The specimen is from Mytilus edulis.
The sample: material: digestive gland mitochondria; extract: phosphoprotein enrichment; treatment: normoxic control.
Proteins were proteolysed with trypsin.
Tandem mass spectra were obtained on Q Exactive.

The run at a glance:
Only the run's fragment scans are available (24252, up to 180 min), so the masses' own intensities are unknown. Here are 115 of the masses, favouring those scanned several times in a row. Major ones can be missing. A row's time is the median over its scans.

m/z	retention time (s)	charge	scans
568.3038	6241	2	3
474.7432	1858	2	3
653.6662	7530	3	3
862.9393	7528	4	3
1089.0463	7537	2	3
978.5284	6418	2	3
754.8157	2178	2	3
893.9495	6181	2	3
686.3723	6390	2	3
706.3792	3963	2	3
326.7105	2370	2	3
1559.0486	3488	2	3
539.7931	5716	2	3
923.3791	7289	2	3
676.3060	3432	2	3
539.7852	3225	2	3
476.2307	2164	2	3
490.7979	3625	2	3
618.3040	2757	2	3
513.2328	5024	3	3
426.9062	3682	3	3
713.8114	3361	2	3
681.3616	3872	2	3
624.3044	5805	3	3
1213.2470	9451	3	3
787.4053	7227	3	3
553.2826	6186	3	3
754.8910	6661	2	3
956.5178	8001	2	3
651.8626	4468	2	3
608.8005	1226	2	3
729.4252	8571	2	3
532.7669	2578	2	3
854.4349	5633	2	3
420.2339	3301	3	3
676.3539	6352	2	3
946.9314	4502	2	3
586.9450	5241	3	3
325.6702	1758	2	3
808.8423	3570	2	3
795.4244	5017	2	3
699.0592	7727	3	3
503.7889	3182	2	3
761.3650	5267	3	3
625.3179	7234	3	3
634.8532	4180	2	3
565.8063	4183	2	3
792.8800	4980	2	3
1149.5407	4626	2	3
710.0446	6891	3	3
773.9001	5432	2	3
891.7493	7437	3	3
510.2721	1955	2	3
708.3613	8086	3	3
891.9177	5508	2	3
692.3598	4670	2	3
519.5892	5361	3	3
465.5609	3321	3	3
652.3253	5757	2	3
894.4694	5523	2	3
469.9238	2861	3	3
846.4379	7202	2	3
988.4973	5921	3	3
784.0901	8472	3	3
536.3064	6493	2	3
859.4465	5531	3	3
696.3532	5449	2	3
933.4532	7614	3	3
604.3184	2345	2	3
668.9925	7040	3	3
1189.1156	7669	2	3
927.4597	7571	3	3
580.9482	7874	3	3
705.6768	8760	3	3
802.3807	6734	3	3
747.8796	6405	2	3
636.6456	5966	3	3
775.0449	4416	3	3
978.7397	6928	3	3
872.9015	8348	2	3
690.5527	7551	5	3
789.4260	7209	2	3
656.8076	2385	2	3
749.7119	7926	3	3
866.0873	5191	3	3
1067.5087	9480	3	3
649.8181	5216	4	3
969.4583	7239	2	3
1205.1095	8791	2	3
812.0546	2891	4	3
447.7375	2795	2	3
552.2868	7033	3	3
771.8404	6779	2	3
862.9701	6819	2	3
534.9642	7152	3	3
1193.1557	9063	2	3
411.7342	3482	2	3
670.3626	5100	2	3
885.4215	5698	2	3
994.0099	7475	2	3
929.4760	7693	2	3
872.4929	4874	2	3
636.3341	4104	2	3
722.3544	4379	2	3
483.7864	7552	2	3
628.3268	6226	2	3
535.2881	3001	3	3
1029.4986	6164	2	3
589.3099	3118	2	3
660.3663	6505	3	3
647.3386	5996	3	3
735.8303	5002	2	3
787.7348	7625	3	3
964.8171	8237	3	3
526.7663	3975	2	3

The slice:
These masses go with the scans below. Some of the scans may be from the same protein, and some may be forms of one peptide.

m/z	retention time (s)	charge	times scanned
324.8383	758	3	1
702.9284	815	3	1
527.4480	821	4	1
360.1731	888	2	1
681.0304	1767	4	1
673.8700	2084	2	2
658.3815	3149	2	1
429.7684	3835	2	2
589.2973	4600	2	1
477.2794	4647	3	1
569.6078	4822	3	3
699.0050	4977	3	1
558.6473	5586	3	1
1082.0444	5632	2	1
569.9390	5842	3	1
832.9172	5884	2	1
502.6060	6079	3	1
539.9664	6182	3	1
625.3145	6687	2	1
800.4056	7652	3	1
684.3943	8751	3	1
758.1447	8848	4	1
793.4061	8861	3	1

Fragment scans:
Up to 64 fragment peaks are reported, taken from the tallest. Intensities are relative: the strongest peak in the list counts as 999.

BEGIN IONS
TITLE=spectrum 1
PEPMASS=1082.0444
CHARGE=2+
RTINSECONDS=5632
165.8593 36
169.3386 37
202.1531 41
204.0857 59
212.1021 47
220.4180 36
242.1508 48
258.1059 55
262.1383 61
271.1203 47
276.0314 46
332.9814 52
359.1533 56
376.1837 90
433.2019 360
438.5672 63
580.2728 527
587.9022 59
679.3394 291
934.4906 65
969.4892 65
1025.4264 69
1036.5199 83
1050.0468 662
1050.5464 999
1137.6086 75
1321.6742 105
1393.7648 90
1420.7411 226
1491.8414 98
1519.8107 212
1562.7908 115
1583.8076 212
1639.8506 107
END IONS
Match: GM[Oxidation]ALNLERDNVGVVVFGNDK
Conf.: strong
Runners-up: none
Peak annotations: 262.1383 y2 | 376.1837 y3 | 433.2019 y4 | 580.2728 y5 | 679.3394 y6 | 934.4906 y9 | 1583.8076 b15 | 359.1533 y3-NH3 | 212.1021 b3-CH4SO | 1321.6742 b13-CH4SO | 1420.7411 b14-CH4SO | 1519.8107 b15-CH4SO | 1050.0468 precursor-CH4SO 2+ | 1050.5464 precursor-CH4SO 2+ M+1

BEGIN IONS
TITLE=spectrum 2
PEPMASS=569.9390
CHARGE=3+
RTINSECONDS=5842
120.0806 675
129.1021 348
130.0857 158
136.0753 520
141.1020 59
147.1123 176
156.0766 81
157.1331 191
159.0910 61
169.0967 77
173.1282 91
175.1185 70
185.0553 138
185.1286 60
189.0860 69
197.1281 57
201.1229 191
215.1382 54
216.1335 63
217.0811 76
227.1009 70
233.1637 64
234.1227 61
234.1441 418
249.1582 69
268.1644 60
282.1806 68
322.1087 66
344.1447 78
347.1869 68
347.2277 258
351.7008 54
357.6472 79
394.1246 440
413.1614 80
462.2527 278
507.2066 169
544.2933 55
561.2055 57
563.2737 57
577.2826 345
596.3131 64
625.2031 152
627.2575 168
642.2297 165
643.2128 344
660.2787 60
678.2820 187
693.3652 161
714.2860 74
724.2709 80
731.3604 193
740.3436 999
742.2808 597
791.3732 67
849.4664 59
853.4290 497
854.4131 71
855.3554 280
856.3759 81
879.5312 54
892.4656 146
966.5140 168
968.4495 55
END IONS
Match: DN[Deamidated]GM[Oxidation]HAVIIYDDLSK
Conf.: strong
Runners-up: none
Peak annotations: 147.1123 y1 | 234.1441 y2 | 347.2277 y3 | 462.2527 y4 | 577.2826 y5 | 740.3436 y6 | 853.4290 y7 | 966.5140 y8 | 643.2128 b6 | 322.1087 b6 2+ | 742.2808 b7 | 855.3554 b8 | 968.4495 b9 | 129.1021 y1-H2O | 130.0857 y1-NH3 | 216.1335 y2-H2O | 625.2031 b6-H2O | 678.2820 b7-CH4SO | 724.2709 b7-H2O | 714.2860 a7 | 173.1282 int. LS-CO | 201.1229 int. LS | 344.1447 int. DDL | 394.1246 int. YDD | 413.1614 int. GM[Oxidation]HA | 507.2066 int. IYDD | 136.0753 imm. Y

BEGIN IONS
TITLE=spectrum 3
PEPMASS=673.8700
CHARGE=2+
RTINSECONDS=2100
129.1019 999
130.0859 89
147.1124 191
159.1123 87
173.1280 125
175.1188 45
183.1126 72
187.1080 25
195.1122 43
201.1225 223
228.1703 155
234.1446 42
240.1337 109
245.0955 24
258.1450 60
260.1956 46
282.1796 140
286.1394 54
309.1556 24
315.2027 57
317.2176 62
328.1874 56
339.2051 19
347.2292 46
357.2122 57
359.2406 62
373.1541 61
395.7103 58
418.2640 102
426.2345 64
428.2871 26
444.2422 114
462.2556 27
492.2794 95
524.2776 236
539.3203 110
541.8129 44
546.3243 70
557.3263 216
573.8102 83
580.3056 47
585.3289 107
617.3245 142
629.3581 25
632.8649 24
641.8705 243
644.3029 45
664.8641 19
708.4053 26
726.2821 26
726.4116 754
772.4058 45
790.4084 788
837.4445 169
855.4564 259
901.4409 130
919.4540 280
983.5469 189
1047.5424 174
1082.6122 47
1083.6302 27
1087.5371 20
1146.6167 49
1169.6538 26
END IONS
Match: ISVKEPM[Oxidation]QTGIK
Conf.: very strong
Runners-up: none
Peak annotations: 147.1124 y1 | 260.1956 y2 | 317.2176 y3 | 418.2640 y4 | 546.3243 y5 | 790.4084 y7 | 395.7103 y7 2+ | 919.4540 y8 | 1047.5424 y9 | 524.2776 y9 2+ | 1146.6167 y10 | 573.8102 y10 2+ | 617.3245 y11 2+ | 201.1225 b2 | 428.2871 b4 | 557.3263 b5 | 1087.5371 b10 | 129.1019 y1-H2O | 130.0859 y1-NH3 | 629.3581 y6-CH4SO | 726.4116 y7-CH4SO | 772.4058 y7-H2O | 855.4564 y8-CH4SO | 901.4409 y8-H2O | 983.5469 y9-CH4SO | 492.2794 y9-CH4SO 2+ | 1082.6122 y10-CH4SO | 541.8129 y10-CH4SO 2+ | 1169.6538 y11-CH4SO | 585.3289 y11-CH4SO 2+ | 183.1126 b2-H2O | 282.1796 b3-H2O | 539.3203 b5-H2O | 173.1280 a2 | 641.8705 precursor-CH4SO 2+ | 664.8641 precursor-H2O 2+ | 159.1123 int. SV-CO | 187.1080 int. SV | 228.1703 int. VK | 240.1337 int. KE-H2O | 245.0955 int. PM[Oxidation] | 258.1450 int. KE | 315.2027 int. SVK | 357.2122 int. VKE | 373.1541 int. PM[Oxidation]Q | 444.2422 int. SVKE | 644.3029 int. PM[Oxidation]QTGI

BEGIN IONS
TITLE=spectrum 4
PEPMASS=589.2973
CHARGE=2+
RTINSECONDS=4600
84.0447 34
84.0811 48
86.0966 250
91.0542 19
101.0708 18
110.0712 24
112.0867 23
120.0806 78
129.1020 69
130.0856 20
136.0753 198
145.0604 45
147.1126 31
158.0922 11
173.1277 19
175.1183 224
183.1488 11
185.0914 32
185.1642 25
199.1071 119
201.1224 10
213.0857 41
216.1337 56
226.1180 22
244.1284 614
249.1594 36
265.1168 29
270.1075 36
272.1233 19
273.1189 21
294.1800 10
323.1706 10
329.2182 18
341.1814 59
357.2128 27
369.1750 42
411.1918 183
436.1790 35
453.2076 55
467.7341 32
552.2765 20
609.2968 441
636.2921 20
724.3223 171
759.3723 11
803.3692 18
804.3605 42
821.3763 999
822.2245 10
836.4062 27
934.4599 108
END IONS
Match: SGVLPDGVYDR
Conf.: very strong
Runners-up: none
Peak annotations: 175.1183 y1 | 453.2076 y3 | 552.2765 y4 | 609.2968 y5 | 724.3223 y6 | 821.3763 y7 | 411.1918 y7 2+ | 934.4599 y8 | 467.7341 y8 2+ | 145.0604 b2 | 244.1284 b3 | 357.2128 b4 | 158.0922 y1-NH3 | 273.1189 y2-NH3 | 436.1790 y3-NH3 | 803.3692 y7-H2O | 226.1180 b3-H2O | 216.1337 a3 | 329.2182 a4 | 185.0914 int. PD-CO | 213.0857 int. PD | 270.1075 int. PDG | 272.1233 int. DGV | 369.1750 int. PDGV | 86.0966 imm. L/I | 112.0867 imm. R-NH3 | 136.0753 imm. Y

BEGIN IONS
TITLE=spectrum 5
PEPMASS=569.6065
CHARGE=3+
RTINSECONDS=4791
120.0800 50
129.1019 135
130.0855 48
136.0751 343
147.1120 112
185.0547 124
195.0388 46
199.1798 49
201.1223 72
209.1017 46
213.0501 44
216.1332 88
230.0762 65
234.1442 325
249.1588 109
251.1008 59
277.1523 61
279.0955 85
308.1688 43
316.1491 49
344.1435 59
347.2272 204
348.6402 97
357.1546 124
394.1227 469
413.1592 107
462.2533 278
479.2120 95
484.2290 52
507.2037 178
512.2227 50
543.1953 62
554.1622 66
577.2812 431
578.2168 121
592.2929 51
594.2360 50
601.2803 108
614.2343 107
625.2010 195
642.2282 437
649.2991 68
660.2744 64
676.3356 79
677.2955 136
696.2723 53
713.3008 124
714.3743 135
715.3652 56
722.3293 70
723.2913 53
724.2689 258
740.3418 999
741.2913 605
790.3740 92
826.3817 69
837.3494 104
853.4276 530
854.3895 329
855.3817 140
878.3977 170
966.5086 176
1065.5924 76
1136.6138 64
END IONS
Relative to scan 2, this peptide measures about 1.00 Da lighter. Shared peaks include scan 2's y1, y2, y3, y4, y5, y6, y7 and y8. Shifted by that mass: that scan's b6 to 642.2282, b7 to 741.2913.
Match: DNGM[Oxidation]HAVIIYDDLSK
Conf.: very strong
Runners-up: none
Peak annotations: 147.1120 y1 | 234.1442 y2 | 347.2272 y3 | 462.2533 y4 | 577.2812 y5 | 740.3418 y6 | 853.4276 y7 | 966.5086 y8 | 1136.6138 y10 | 230.0762 b2 | 642.2282 b6 | 741.2913 b7 | 484.2290 b9 2+ | 129.1019 y1-H2O | 130.0855 y1-NH3 | 216.1332 y2-H2O | 722.3293 y6-H2O | 213.0501 b2-NH3 | 554.1622 b5-NH3 | 625.2010 b6-NH3 | 677.2955 b7-CH4SO | 723.2913 b7-H2O | 724.2689 b7-NH3 | 837.3494 b8-NH3 | 614.2343 a6 | 713.3008 a7 | 201.1223 int. LS | 209.1017 int. HA | 249.1588 int. IY-CO | 251.1008 int. YD-CO | 277.1523 int. IY | 279.0955 int. YD | 308.1688 int. HAV | 316.1491 int. DLS | 344.1435 int. DDL | 394.1227 int. YDD | 413.1592 int. GM[Oxidation]HA | 507.2037 int. IYDD | 136.0751 imm. Y

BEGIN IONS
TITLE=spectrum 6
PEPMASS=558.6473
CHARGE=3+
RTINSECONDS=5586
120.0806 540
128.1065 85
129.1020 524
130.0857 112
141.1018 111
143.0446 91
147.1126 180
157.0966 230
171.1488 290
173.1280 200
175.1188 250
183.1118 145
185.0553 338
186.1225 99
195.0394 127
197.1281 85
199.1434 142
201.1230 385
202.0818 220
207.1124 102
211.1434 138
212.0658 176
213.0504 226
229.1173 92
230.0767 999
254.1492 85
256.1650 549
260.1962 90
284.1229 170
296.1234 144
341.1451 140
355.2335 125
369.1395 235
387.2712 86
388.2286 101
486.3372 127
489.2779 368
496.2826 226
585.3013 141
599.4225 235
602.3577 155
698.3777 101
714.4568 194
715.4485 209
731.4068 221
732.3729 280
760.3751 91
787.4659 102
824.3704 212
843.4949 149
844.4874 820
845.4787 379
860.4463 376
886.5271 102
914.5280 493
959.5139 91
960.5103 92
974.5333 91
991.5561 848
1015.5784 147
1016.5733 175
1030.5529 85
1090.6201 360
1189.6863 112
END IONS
Match: DNVGVVVFGNDK[Carbamidomethyl]LIK
Conf.: moderate
Runners-up: none
Peak annotations: 147.1126 y1 | 260.1962 y2 | 787.4659 y6 | 844.4874 y7 | 991.5561 y8 | 496.2826 y8 2+ | 1090.6201 y9 | 1189.6863 y10 | 230.0767 b2 | 129.1020 y1-H2O | 130.0857 y1-NH3 | 974.5333 y8-NH3 | 212.0658 b2-H2O | 213.0504 b2-NH3 | 369.1395 b4-NH3 | 202.0818 a2 | 256.1650 int. VGV | 355.2335 int. VGVV | 120.0806 imm. F

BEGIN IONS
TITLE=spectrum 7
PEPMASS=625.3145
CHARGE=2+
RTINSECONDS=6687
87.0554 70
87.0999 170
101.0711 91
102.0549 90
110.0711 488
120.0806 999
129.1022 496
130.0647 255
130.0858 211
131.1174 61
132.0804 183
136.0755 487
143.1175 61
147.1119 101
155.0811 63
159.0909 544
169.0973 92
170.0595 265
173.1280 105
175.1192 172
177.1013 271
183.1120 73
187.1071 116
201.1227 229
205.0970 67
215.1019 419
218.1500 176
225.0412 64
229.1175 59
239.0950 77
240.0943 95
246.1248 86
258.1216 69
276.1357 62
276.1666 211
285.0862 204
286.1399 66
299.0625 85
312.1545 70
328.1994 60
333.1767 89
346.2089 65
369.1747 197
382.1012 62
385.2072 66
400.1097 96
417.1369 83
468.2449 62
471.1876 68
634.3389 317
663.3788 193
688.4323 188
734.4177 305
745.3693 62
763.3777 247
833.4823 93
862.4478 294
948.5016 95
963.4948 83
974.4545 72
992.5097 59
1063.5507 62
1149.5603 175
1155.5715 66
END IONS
Match: WDDVAGLFQAK
Conf.: very strong
Runners-up: none
Peak annotations: 147.1119 y1 | 218.1500 y2 | 346.2089 y3 | 663.3788 y6 | 734.4177 y7 | 833.4823 y8 | 948.5016 y9 | 1063.5507 y10 | 417.1369 b3 | 129.1022 y1-H2O | 130.0858 y1-NH3 | 201.1227 y2-NH3 | 286.1399 int. DVA | 101.0711 imm. Q | 120.0806 imm. F | 159.0909 imm. W

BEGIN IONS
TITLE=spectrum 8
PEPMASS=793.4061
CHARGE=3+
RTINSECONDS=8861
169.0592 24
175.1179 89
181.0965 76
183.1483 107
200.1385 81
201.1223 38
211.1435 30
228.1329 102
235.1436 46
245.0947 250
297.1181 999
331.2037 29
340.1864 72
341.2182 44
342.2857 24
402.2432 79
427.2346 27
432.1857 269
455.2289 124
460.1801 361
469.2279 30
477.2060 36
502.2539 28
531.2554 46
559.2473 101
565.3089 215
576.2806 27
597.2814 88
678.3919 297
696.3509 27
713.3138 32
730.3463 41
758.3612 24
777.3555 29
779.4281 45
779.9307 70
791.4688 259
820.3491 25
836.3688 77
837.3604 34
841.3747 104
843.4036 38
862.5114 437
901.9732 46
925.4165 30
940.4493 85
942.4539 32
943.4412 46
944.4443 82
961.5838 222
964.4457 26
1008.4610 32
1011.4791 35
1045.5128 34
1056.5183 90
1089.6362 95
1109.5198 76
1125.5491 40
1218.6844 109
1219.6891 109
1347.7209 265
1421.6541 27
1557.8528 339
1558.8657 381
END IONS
Match: QGQYVPM[Oxidation]PIEEQVAIIYAGVR with an M+1 precursor
Conf.: weak
Runners-up: Q[Deamidated]GQYVPM[Oxidation]PIEEQVAIIYAGVR, very weak
Peak annotations under the best match: 175.1179 y1 | 331.2037 y3 | 402.2432 y4 | 565.3089 y5 | 678.3919 y6 | 791.4688 y7 | 862.5114 y8 | 961.5838 y9 | 1089.6362 y10 | 1218.6844 y11 | 1347.7209 y12 | 1557.8528 y14 | 779.4281 y14 2+ | 477.2060 b4 | 576.2806 b5 | 169.0592 b2-NH3 | 297.1181 b3-NH3 | 460.1801 b4-NH3 | 559.2473 b5-NH3 | 183.1483 int. PI-CO | 200.1385 int. QV-CO | 211.1435 int. PI | 228.1329 int. QV | 245.0947 int. PM[Oxidation] | 340.1864 int. PIE | 455.2289 int. PM[Oxidation]PI | 469.2279 int. PIEE | 597.2814 int. PIEEQ | 696.3509 int. PIEEQV | 713.3138 int. PM[Oxidation]PIEE | 779.9307 y14 2+ M+1 | 1219.6891 y11 M+1 | 1558.8657 y14 M+1

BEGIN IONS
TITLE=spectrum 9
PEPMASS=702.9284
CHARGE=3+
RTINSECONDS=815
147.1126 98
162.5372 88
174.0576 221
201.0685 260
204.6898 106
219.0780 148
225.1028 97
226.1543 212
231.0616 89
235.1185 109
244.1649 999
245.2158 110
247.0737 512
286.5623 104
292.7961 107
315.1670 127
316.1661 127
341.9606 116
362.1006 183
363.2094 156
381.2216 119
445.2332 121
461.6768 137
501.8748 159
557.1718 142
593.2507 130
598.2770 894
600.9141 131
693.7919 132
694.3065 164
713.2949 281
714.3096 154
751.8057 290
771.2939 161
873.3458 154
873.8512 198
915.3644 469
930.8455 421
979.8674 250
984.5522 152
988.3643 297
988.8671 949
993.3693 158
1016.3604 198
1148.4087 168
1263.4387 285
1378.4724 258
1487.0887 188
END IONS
Match: MDDEDDRNNSSDDGC[Carbamidomethyl]HPK
Conf.: very strong
Runners-up: none
Peak annotations: 147.1126 y1 | 244.1649 y2 | 381.2216 y3 | 598.2770 y5 | 713.2949 y6 | 915.3644 y8 | 693.7919 y12 2+ | 873.3458 y15 2+ | 930.8455 y16 2+ | 988.3643 y17 2+ | 247.0737 b2 | 362.1006 b3 | 226.1543 y2-H2O | 979.8674 y17-NH3 2+ | 219.0780 a2 | 231.0616 int. DD | 235.1185 int. HP | 873.8512 y15 2+ M+1

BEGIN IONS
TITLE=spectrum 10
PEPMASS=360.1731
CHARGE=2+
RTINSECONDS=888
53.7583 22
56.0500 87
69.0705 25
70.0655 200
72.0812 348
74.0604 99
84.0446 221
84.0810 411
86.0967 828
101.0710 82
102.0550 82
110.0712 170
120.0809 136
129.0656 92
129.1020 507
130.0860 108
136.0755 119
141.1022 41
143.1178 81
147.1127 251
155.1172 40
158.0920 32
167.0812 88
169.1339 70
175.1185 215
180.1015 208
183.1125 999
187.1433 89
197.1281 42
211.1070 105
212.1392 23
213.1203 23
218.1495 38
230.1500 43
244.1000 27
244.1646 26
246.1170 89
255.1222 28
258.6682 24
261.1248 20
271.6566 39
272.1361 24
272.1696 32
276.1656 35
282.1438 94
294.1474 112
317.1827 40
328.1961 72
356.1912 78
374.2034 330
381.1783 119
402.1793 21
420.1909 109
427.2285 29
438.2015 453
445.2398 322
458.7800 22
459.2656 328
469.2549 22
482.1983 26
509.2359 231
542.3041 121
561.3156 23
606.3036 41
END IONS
Match: [Gln->pyro-Glu]-QVAGSM[Oxidation]K
Conf.: very strong
Runners-up: none
Peak annotations: 147.1127 y1 | 294.1474 y2 | 381.1783 y3 | 438.2015 y4 | 509.2359 y5 | 255.1222 y5 2+ | 211.1070 b2 | 282.1438 b3 | 129.1020 y1-H2O | 130.0860 y1-NH3 | 230.1500 y2-CH4SO | 317.1827 y3-CH4SO | 374.2034 y4-CH4SO | 420.1909 y4-H2O | 445.2398 y5-CH4SO | 246.1170 y5-H2O 2+ | 84.0446 a1 | 183.1125 a2 | 72.0812 imm. V | 84.0810 imm. K-NH3 | 101.0710 imm. Q

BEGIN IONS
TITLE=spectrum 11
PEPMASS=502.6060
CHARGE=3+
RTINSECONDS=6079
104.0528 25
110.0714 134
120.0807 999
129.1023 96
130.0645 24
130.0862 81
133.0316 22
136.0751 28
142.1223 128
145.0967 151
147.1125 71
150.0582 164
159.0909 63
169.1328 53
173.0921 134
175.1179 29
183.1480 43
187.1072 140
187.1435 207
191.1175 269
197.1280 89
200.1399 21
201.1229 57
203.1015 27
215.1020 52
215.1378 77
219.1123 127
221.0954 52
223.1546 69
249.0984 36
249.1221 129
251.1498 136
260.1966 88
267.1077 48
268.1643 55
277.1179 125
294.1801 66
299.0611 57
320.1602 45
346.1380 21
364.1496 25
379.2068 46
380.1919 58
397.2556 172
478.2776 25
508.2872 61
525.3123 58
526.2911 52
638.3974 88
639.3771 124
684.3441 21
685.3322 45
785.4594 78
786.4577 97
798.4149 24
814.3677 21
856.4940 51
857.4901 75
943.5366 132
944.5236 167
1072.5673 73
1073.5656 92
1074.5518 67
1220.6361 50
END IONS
Match: ITAFESAFLQ[Deamidated]HIK
Conf.: moderate
Runners-up: ITAFESAFLQHIK with an M+1 precursor, very weak
Peak annotations under the best match: 147.1125 y1 | 260.1966 y2 | 397.2556 y3 | 526.2911 y4 | 639.3771 y5 | 786.4577 y6 | 857.4901 y7 | 944.5236 y8 | 1073.5656 y9 | 1220.6361 y10 | 215.1378 b2 | 129.1023 y1-H2O | 130.0862 y1-NH3 | 508.2872 y4-H2O | 197.1280 b2-H2O | 268.1643 b3-H2O | 187.1435 a2 | 145.0967 int. TA-CO | 173.0921 int. TA | 191.1175 int. AF-CO | 219.1123 int. AF | 223.1546 int. HI-CO | 249.1221 int. FE-CO | 251.1498 int. HI | 267.1077 int. Q[Deamidated]H | 277.1179 int. FE | 320.1602 int. TAF | 346.1380 int. FES-H2O | 364.1496 int. FES | 380.1919 int. LQ[Deamidated]H | 110.0714 imm. H | 120.0807 imm. F

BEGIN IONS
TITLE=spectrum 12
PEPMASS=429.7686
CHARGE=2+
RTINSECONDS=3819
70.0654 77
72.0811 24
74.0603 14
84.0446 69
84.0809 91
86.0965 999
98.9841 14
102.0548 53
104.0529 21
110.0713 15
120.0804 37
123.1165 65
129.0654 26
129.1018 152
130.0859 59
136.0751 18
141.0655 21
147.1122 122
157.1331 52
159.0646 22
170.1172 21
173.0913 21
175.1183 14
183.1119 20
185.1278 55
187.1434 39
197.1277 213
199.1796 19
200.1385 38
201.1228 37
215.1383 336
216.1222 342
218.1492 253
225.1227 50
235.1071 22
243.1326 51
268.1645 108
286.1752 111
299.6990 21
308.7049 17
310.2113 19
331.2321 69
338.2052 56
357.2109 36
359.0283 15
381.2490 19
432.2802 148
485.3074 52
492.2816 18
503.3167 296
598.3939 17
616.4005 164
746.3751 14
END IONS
Match: ELLATIAK
Conf.: very strong
Runners-up: none
Peak annotations: 147.1122 y1 | 218.1492 y2 | 331.2321 y3 | 432.2802 y4 | 503.3167 y5 | 616.4005 y6 | 308.7049 y6 2+ | 243.1326 b2 | 129.1018 y1-H2O | 130.0859 y1-NH3 | 200.1385 y2-H2O | 201.1228 y2-NH3 | 485.3074 y5-H2O | 598.3939 y6-H2O | 299.6990 y6-H2O 2+ | 225.1227 b2-H2O | 338.2052 b3-H2O | 102.0548 a1 | 215.1383 a2 | 157.1331 int. LA-CO | 173.0913 int. AT | 185.1278 int. LA | 268.1645 int. LAT-H2O | 286.1752 int. LAT | 357.2109 int. ATIA | 74.0603 imm. T | 84.0446 imm. E-H2O | 84.0809 imm. K-NH3 | 86.0965 imm. L/I

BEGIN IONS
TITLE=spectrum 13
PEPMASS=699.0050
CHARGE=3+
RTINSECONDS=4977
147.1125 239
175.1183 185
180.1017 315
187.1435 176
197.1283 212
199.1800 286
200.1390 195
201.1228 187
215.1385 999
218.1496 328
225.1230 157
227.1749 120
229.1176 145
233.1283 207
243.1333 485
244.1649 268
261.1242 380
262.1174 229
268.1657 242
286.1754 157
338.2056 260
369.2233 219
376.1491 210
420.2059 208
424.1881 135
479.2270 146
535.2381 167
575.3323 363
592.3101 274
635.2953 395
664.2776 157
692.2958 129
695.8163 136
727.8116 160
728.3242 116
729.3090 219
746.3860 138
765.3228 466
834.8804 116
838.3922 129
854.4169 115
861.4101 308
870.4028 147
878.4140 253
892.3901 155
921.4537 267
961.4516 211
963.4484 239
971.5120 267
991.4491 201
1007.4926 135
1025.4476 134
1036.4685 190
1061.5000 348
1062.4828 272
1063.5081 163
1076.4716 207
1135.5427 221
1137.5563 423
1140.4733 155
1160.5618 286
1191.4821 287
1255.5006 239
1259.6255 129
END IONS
Against scan 12, this peptide measures about 1236.47 Da heavier. Shared peaks include that scan's b2, y1 and y2.
Match: ELLATIAKDN[Deamidated]M[Oxidation]ITEDSDAK
Conf.: very strong
Runners-up: none
Peak annotations: 147.1125 y1 | 218.1496 y2 | 420.2059 y4 | 535.2381 y5 | 664.2776 y6 | 765.3228 y7 | 878.4140 y8 | 1025.4476 y9 | 1140.4733 y10 | 1255.5006 y11 | 692.2958 y12 2+ | 727.8116 y13 2+ | 834.8804 y15 2+ | 870.4028 y16 2+ | 243.1333 b2 | 838.3922 b15 2+ | 200.1390 y2-H2O | 201.1228 y2-NH3 | 961.4516 y9-CH4SO | 1076.4716 y10-CH4SO | 695.8163 y13-CH4SO 2+ | 861.4101 y16-H2O 2+ | 225.1230 b2-H2O | 338.2056 b3-H2O | 215.1385 a2 | 268.1657 int. LAT-H2O | 286.1754 int. LAT

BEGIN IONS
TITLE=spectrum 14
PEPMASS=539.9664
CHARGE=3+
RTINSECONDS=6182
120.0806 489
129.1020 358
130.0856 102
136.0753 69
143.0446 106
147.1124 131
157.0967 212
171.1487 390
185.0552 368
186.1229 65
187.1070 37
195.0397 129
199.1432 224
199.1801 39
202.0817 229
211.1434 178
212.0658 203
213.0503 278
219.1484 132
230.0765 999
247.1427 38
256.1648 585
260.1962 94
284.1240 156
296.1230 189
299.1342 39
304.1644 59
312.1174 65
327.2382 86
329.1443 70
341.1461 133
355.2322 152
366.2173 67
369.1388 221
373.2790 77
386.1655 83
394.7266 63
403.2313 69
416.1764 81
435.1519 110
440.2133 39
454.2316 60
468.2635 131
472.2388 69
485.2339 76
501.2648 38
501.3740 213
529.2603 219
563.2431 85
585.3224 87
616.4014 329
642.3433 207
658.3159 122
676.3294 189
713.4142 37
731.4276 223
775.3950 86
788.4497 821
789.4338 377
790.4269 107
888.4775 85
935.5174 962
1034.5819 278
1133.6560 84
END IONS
Match: DNVGVVVFGN[Deamidated]DKLIK
Conf.: very strong
Runners-up: none
Peak annotations: 147.1124 y1 | 260.1962 y2 | 373.2790 y3 | 501.3740 y4 | 616.4014 y5 | 731.4276 y6 | 366.2173 y6 2+ | 788.4497 y7 | 394.7266 y7 2+ | 935.5174 y8 | 468.2635 y8 2+ | 1034.5819 y9 | 1133.6560 y10 | 230.0765 b2 | 329.1443 b3 | 386.1655 b4 | 485.2339 b5 | 129.1020 y1-H2O | 130.0856 y1-NH3 | 713.4142 y6-H2O | 212.0658 b2-H2O | 213.0503 b2-NH3 | 312.1174 b3-NH3 | 369.1388 b4-NH3 | 202.0817 a2 | 157.0967 int. VG | 171.1487 int. VV-CO | 199.1432 int. VV | 219.1484 int. VF-CO | 247.1427 int. VF | 256.1648 int. VGV | 304.1644 int. VFG | 355.2322 int. VGVV | 403.2313 int. VVFG | 416.1764 int. GN[Deamidated]DK | 435.1519 int. FGN[Deamidated]D | 472.2388 int. N[Deamidated]DKL | 120.0806 imm. F

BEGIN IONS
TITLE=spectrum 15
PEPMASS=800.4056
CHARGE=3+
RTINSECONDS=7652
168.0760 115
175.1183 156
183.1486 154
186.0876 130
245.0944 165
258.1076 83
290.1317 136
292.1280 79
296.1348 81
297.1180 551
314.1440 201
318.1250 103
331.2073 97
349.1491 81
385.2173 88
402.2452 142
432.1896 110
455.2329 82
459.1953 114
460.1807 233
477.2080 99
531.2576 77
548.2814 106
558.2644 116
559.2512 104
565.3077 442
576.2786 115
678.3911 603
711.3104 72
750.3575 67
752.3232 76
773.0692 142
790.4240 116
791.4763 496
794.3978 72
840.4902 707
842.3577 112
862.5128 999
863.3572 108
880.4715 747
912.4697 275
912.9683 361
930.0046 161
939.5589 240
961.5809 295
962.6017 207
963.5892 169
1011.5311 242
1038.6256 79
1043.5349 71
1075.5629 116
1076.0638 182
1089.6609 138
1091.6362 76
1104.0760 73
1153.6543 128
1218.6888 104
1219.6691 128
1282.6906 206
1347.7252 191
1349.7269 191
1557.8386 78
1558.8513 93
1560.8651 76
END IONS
Match: not identified

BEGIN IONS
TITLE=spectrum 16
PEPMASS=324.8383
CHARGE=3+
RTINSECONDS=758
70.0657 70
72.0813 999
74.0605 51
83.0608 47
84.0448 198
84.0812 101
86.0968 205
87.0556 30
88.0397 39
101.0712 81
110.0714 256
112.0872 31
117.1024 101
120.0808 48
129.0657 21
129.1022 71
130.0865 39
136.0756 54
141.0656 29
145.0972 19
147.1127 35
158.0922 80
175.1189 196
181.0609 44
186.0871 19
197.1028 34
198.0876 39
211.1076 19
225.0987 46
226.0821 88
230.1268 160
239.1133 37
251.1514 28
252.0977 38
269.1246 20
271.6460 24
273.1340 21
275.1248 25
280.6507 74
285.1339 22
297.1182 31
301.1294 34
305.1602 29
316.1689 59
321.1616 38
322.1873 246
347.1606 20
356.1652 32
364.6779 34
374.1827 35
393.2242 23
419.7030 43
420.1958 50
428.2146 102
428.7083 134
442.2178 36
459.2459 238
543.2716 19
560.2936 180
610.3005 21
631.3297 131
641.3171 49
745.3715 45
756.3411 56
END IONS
Match: VQNATHFR
Conf.: very strong
Runners-up: none
Peak annotations: 175.1189 y1 | 322.1873 y2 | 459.2459 y3 | 230.1268 y3 2+ | 560.2936 y4 | 280.6507 y4 2+ | 631.3297 y5 | 316.1689 y5 2+ | 745.3715 y6 | 158.0922 y1-NH3 | 305.1602 y2-NH3 | 442.2178 y3-NH3 | 543.2716 y4-NH3 | 271.6460 y4-H2O 2+ | 364.6779 y6-NH3 2+ | 428.2146 y7-H2O 2+ | 428.7083 y7-NH3 2+ | 211.1076 b2-NH3 | 186.0871 int. NA | 239.1133 int. TH | 285.1339 int. HF | 72.0813 imm. V | 74.0605 imm. T | 84.0448 imm. Q-NH3 | 87.0556 imm. N | 101.0712 imm. Q | 110.0714 imm. H | 112.0872 imm. R-NH3 | 120.0808 imm. F

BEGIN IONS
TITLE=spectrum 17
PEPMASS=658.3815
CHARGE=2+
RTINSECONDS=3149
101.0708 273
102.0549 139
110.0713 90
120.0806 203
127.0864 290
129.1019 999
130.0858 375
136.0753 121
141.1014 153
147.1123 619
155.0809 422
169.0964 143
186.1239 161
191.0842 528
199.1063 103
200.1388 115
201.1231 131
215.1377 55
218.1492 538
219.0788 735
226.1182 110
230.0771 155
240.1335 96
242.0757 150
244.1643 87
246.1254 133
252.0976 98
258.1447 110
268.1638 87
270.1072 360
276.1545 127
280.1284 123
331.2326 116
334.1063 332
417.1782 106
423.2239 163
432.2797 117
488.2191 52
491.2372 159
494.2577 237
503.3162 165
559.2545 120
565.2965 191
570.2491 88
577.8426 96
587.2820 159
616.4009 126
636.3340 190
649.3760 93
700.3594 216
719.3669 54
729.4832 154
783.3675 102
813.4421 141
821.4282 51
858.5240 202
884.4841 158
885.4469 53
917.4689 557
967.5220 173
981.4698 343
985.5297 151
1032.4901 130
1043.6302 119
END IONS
Compared with scan 12, this peptide measures about 457.23 Da heavier. Shared peaks include scan 12's y1, y2, y3, y4, y5 and y6. Moved by the same mass: that scan's b2 to 700.3594 (b6 here).
Match: GSQK[Carbamidomethyl]ELLATIAK
Conf.: moderate
Runners-up: none
Peak annotations: 147.1123 y1 | 218.1492 y2 | 331.2326 y3 | 432.2797 y4 | 503.3162 y5 | 616.4009 y6 | 729.4832 y7 | 858.5240 y8 | 587.2820 b5 | 700.3594 b6 | 813.4421 b7 | 884.4841 b8 | 985.5297 b9 | 129.1019 y1-H2O | 130.0858 y1-NH3 | 200.1388 y2-H2O | 201.1231 y2-NH3 | 577.8426 y10-NH3 2+ | 570.2491 b5-NH3 | 967.5220 b9-H2O | 649.3760 precursor-H2O 2+ | 101.0708 imm. Q | 102.0549 imm. E

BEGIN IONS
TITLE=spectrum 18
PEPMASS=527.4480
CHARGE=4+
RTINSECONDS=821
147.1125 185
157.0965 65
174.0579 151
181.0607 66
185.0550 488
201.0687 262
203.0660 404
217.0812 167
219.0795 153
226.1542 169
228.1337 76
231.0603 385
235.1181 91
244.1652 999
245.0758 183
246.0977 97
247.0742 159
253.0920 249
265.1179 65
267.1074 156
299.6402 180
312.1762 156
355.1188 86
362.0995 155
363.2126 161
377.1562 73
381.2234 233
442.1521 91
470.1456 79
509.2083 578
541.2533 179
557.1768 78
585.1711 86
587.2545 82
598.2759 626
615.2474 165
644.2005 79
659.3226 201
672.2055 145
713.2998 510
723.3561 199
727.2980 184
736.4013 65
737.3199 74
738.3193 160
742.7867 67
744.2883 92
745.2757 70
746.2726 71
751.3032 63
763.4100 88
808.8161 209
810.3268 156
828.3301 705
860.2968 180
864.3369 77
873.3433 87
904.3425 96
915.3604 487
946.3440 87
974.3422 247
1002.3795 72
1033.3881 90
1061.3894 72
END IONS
The same neutral mass as scan 9, in a different charge state and at about the same time. The peaks in common include scan 9's b3, y1, y2, y3, y5, y6, y8 and y15 2+.
Match: MDDEDDRNNSSDDGC[Carbamidomethyl]HPK
Conf.: very strong
Runners-up: none
Peak annotations: 147.1125 y1 | 244.1652 y2 | 381.2234 y3 | 541.2533 y4 | 598.2759 y5 | 299.6402 y5 2+ | 713.2998 y6 | 828.3301 y7 | 915.3604 y8 | 1002.3795 y9 | 751.3032 y13 2+ | 808.8161 y14 2+ | 873.3433 y15 2+ | 247.0742 b2 | 362.0995 b3 | 226.1542 y2-H2O | 363.2126 y3-H2O | 810.3268 y7-H2O | 742.7867 y13-NH3 2+ | 864.3369 y15-H2O 2+ | 219.0795 a2 | 185.0550 int. SD-H2O | 203.0660 int. SD | 217.0812 int. DE-CO | 231.0603 int. DD | 235.1181 int. HP | 245.0758 int. DE | 355.1188 int. GC[Carbamidomethyl]H | 470.1456 int. DGC[Carbamidomethyl]H

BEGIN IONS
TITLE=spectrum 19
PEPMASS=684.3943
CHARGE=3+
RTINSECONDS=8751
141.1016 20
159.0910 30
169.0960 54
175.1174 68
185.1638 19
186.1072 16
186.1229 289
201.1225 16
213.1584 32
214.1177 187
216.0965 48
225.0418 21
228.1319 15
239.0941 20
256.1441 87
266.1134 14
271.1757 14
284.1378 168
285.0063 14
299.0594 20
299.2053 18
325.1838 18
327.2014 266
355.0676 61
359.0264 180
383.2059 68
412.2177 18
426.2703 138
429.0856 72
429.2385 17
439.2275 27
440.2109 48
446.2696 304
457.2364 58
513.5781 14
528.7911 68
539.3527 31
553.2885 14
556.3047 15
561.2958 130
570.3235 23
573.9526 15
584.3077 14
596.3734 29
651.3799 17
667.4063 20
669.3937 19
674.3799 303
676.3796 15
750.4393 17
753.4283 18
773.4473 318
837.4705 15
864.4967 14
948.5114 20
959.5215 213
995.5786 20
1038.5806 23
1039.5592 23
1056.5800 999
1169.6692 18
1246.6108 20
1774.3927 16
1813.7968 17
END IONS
Match: NVLVLGATNIPWVLDSAIR
Conf.: very strong
Runners-up: none
Peak annotations: 175.1174 y1 | 446.2696 y4 | 561.2958 y5 | 674.3799 y6 | 773.4473 y7 | 959.5215 y8 | 1056.5800 y9 | 528.7911 y9 2+ | 1169.6692 y10 | 214.1177 b2 | 327.2014 b3 | 426.2703 b4 | 539.3527 b5 | 596.3734 b6 | 667.4063 b7 | 995.5786 b10 | 271.1757 y2-NH3 | 429.2385 y4-NH3 | 1039.5592 y9-NH3 | 750.4393 b8-H2O | 864.4967 b9-H2O | 186.1229 a2 | 299.2053 a3 | 185.1638 int. VL-CO | 213.1584 int. VL | 216.0965 int. TN | 228.1319 int. NI | 256.1441 int. PW-CO | 284.1378 int. PW | 325.1838 int. NIP | 383.2059 int. PWV | 159.0910 imm. W

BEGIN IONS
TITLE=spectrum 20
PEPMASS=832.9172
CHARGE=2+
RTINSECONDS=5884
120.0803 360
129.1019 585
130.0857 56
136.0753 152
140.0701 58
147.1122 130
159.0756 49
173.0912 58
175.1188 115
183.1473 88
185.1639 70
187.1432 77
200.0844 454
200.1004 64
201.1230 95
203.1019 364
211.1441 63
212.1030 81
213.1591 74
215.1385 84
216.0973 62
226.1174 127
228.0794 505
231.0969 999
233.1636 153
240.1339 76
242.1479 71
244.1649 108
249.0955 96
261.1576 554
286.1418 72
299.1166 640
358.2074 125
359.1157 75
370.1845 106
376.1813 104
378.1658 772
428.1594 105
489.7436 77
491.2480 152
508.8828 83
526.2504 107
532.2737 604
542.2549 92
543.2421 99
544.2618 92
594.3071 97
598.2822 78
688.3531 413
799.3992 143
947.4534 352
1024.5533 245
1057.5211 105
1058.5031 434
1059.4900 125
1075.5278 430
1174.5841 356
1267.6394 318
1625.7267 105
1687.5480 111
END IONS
Match: TEFLVQMQGVGVDNK
Conf.: very strong
Runners-up: none
Peak annotations: 147.1122 y1 | 261.1576 y2 | 376.1813 y3 | 532.2737 y5 | 688.3531 y7 | 947.4534 y9 | 1075.5278 y10 | 1174.5841 y11 | 231.0969 b2 | 378.1658 b3 | 491.2480 b4 | 129.1019 y1-H2O | 130.0857 y1-NH3 | 799.3992 y8-NH3 | 1057.5211 y10-H2O | 1058.5031 y10-NH3 | 203.1019 a2 | 185.1639 int. LV-CO | 213.1591 int. LV | 120.0803 imm. F

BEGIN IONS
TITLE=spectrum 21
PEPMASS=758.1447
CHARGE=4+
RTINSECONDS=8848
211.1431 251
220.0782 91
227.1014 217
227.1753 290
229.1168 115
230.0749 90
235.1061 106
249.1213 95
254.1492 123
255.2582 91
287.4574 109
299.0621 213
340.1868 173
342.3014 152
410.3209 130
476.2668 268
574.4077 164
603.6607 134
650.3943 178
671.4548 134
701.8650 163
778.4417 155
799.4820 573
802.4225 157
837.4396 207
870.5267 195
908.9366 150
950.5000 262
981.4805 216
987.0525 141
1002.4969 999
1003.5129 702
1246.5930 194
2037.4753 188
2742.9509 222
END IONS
Match: LLEPIVSMNDMLASLANSKPTVNDTDLK
Conf.: weak
Runners-up: none
Peak annotations: 476.2668 y4 | 1002.4969 y9 | 701.8650 y13 2+ | 837.4396 y16 2+ | 227.1753 b2 | 950.5000 y18-H2O 2+ | 340.1868 int. LEP

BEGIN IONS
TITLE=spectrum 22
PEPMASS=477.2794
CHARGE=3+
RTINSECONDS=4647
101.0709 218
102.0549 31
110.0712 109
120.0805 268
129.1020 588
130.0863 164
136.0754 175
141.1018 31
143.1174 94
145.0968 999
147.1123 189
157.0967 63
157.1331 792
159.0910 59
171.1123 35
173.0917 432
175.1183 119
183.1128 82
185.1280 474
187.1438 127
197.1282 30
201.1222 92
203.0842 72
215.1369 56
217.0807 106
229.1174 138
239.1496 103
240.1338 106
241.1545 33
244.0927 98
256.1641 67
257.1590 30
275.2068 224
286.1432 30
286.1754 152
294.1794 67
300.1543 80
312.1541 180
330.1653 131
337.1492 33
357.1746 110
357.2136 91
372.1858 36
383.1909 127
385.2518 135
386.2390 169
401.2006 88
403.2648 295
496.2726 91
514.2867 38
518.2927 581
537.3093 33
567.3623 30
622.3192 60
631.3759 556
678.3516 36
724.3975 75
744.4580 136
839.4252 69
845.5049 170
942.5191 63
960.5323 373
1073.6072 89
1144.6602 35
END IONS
Match: TAIAIDTIIN[Deamidated]QKK
Conf.: very strong
Runners-up: none
Peak annotations: 147.1123 y1 | 275.2068 y2 | 403.2648 y3 | 518.2927 y4 | 631.3759 y5 | 744.4580 y6 | 845.5049 y7 | 960.5323 y8 | 1073.6072 y9 | 537.3093 y9 2+ | 1144.6602 y10 | 173.0917 b2 | 286.1754 b3 | 357.2136 b4 | 129.1020 y1-H2O | 130.0863 y1-NH3 | 385.2518 y3-H2O | 386.2390 y3-NH3 | 942.5191 y8-H2O | 145.0968 a2 | 157.1331 int. AI-CO | 185.1280 int. AI | 187.1438 int. TI-CO | 197.1282 int. TI-H2O | 201.1222 int. ID-CO | 215.1369 int. TI | 217.0807 int. DT | 229.1174 int. ID | 244.0927 int. N[Deamidated]Q | 256.1641 int. AIA | 257.1590 int. QK | 300.1543 int. AID | 312.1541 int. IDT-H2O | 330.1653 int. IDT | 357.1746 int. IN[Deamidated]Q | 372.1858 int. N[Deamidated]QK | 401.2006 int. AIDT | 101.0709 imm. Q

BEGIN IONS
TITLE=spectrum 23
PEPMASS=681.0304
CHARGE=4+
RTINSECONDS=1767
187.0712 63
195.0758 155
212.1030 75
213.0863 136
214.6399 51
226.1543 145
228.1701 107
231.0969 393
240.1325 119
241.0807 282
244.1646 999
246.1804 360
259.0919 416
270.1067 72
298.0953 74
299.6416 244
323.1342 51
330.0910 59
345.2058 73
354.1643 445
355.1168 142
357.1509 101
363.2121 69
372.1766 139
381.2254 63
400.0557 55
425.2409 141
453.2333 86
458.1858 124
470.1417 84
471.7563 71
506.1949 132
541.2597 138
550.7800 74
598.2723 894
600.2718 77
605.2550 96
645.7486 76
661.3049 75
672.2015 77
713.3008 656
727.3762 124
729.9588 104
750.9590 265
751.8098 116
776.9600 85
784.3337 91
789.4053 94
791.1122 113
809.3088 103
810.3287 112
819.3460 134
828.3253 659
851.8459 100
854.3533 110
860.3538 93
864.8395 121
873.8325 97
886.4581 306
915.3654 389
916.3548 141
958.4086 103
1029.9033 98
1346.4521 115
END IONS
Compared with scan 9, the neutral mass is about 614.33 Da heavier. Shared peaks include scan 9's y2, y3, y5, y6 and y8.
Match: EELVKM[Oxidation]DDEDDRNNSSDDGC[Carbamidomethyl]HPK
Conf.: very strong
Runners-up: none
Peak annotations: 244.1646 y2 | 381.2254 y3 | 541.2597 y4 | 598.2723 y5 | 299.6416 y5 2+ | 713.3008 y6 | 357.1509 y6 2+ | 828.3253 y7 | 915.3654 y8 | 458.1858 y8 2+ | 750.9590 y19 3+ | 259.0919 b2 | 372.1766 b3 | 860.3538 b14 2+ | 226.1543 y2-H2O | 363.2121 y3-H2O | 810.3287 y7-H2O | 864.8395 y15-NH3 2+ | 241.0807 b2-H2O | 354.1643 b3-H2O | 453.2333 b4-H2O | 958.4086 b8-H2O | 851.8459 b14-NH3 2+ | 231.0969 a2 | 228.1701 int. VK | 298.0953 int. C[Carbamidomethyl]H | 355.1168 int. GC[Carbamidomethyl]H | 470.1417 int. DGC[Carbamidomethyl]H

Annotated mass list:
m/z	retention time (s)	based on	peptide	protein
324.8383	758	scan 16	VQNATHFR	Protein BUD31 homolog (A0A8S3UZL6)
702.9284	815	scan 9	MDDEDDRNNSSDDGC[Carbamidomethyl]HPK	Apextrin C-terminal domain-containing protein (A0A8S3S184)
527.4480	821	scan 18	MDDEDDRNNSSDDGC[Carbamidomethyl]HPK	Apextrin C-terminal domain-containing protein (A0A8S3S184)
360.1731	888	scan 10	[Gln->pyro-Glu]-QVAGSM[Oxidation]K	ATP synthase subunit alpha (A0A8S3UNN8)
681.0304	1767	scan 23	EELVKM[Oxidation]DDEDDRNNSSDDGC[Carbamidomethyl]HPK	Apextrin C-terminal domain-containing protein (A0A8S3S184)
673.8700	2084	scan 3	ISVKEPM[Oxidation]QTGIK	ATP synthase subunit alpha (A0A8S3UNN8)
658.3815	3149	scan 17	GSQK[Carbamidomethyl]ELLATIAK (uncertain)	ATP synthase subunit alpha (A0A8S3UNN8), if the peptide is right
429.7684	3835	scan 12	ELLATIAK	ATP synthase subunit alpha (A0A8S3UNN8)
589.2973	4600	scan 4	SGVLPDGVYDR	Apextrin C-terminal domain-containing protein (A0A8S3S184)
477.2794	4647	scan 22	TAIAIDTIIN[Deamidated]QKK	ATP synthase subunit alpha (A0A8S3UNN8)
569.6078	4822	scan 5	DNGM[Oxidation]HAVIIYDDLSK	ATP synthase subunit alpha (A0A8S3UNN8)
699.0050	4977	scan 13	ELLATIAKDN[Deamidated]M[Oxidation]ITEDSDAK	ATP synthase subunit alpha (A0A8S3UNN8)
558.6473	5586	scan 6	DNVGVVVFGNDK[Carbamidomethyl]LIK (uncertain)	ATP synthase subunit alpha (A0A8S3UNN8), if the peptide is right
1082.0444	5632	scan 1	GM[Oxidation]ALNLERDNVGVVVFGNDK	ATP synthase subunit alpha (A0A8S3UNN8)
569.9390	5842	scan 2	DN[Deamidated]GM[Oxidation]HAVIIYDDLSK	ATP synthase subunit alpha (A0A8S3UNN8)
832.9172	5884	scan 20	TEFLVQMQGVGVDNK	Protein BUD31 homolog (A0A8S3UZL6)
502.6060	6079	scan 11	ITAFESAFLQ[Deamidated]HIK (uncertain)	ATP synthase subunit alpha (A0A8S3UNN8), if the peptide is right
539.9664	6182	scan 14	DNVGVVVFGN[Deamidated]DKLIK	ATP synthase subunit alpha (A0A8S3UNN8)
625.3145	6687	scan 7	WDDVAGLFQAK	Protein BUD31 homolog (A0A8S3UZL6)
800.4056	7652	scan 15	unlabelled	-
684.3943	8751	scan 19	NVLVLGATNIPWVLDSAIR	Protein BUD31 homolog (A0A8S3UZL6)
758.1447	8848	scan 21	LLEPIVSMNDMLASLANSKPTVNDTDLK (uncertain)	Protein BUD31 homolog (A0A8S3UZL6), if the peptide is right
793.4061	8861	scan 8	QGQYVPM[Oxidation]PIEEQVAIIYAGVR with an M+1 precursor (only a guess)	ATP synthase subunit alpha (A0A8S3UNN8), if the peptide is right

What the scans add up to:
- Scans 1, 2, 3, 5, 10, 12, 13, 14 and 22: 8 peptides of ATP synthase subunit alpha (MEDL_55948, A0A8S3UNN8). These scans cover residues 103-125, 182-193, 218-230, 301-315, 427-433 and 520-538 of its 552 residues. Scans 6, 8, 11 and 17 may belong here too.
- Scans 4, 9, 18 and 23: 3 peptides of Apextrin C-terminal domain-containing protein (MEDL_28642, A0A8S3S184). These scans cover residues 126-136 and 181-203 of its 479 residues.
- Scans 7, 16, 19 and 20: 4 peptides of Protein BUD31 homolog (MEDL_59786, A0A8S3UZL6). These scans cover residues 130-140, 253-286 and 353-360 of its 441 residues. Scan 21 may belong here too.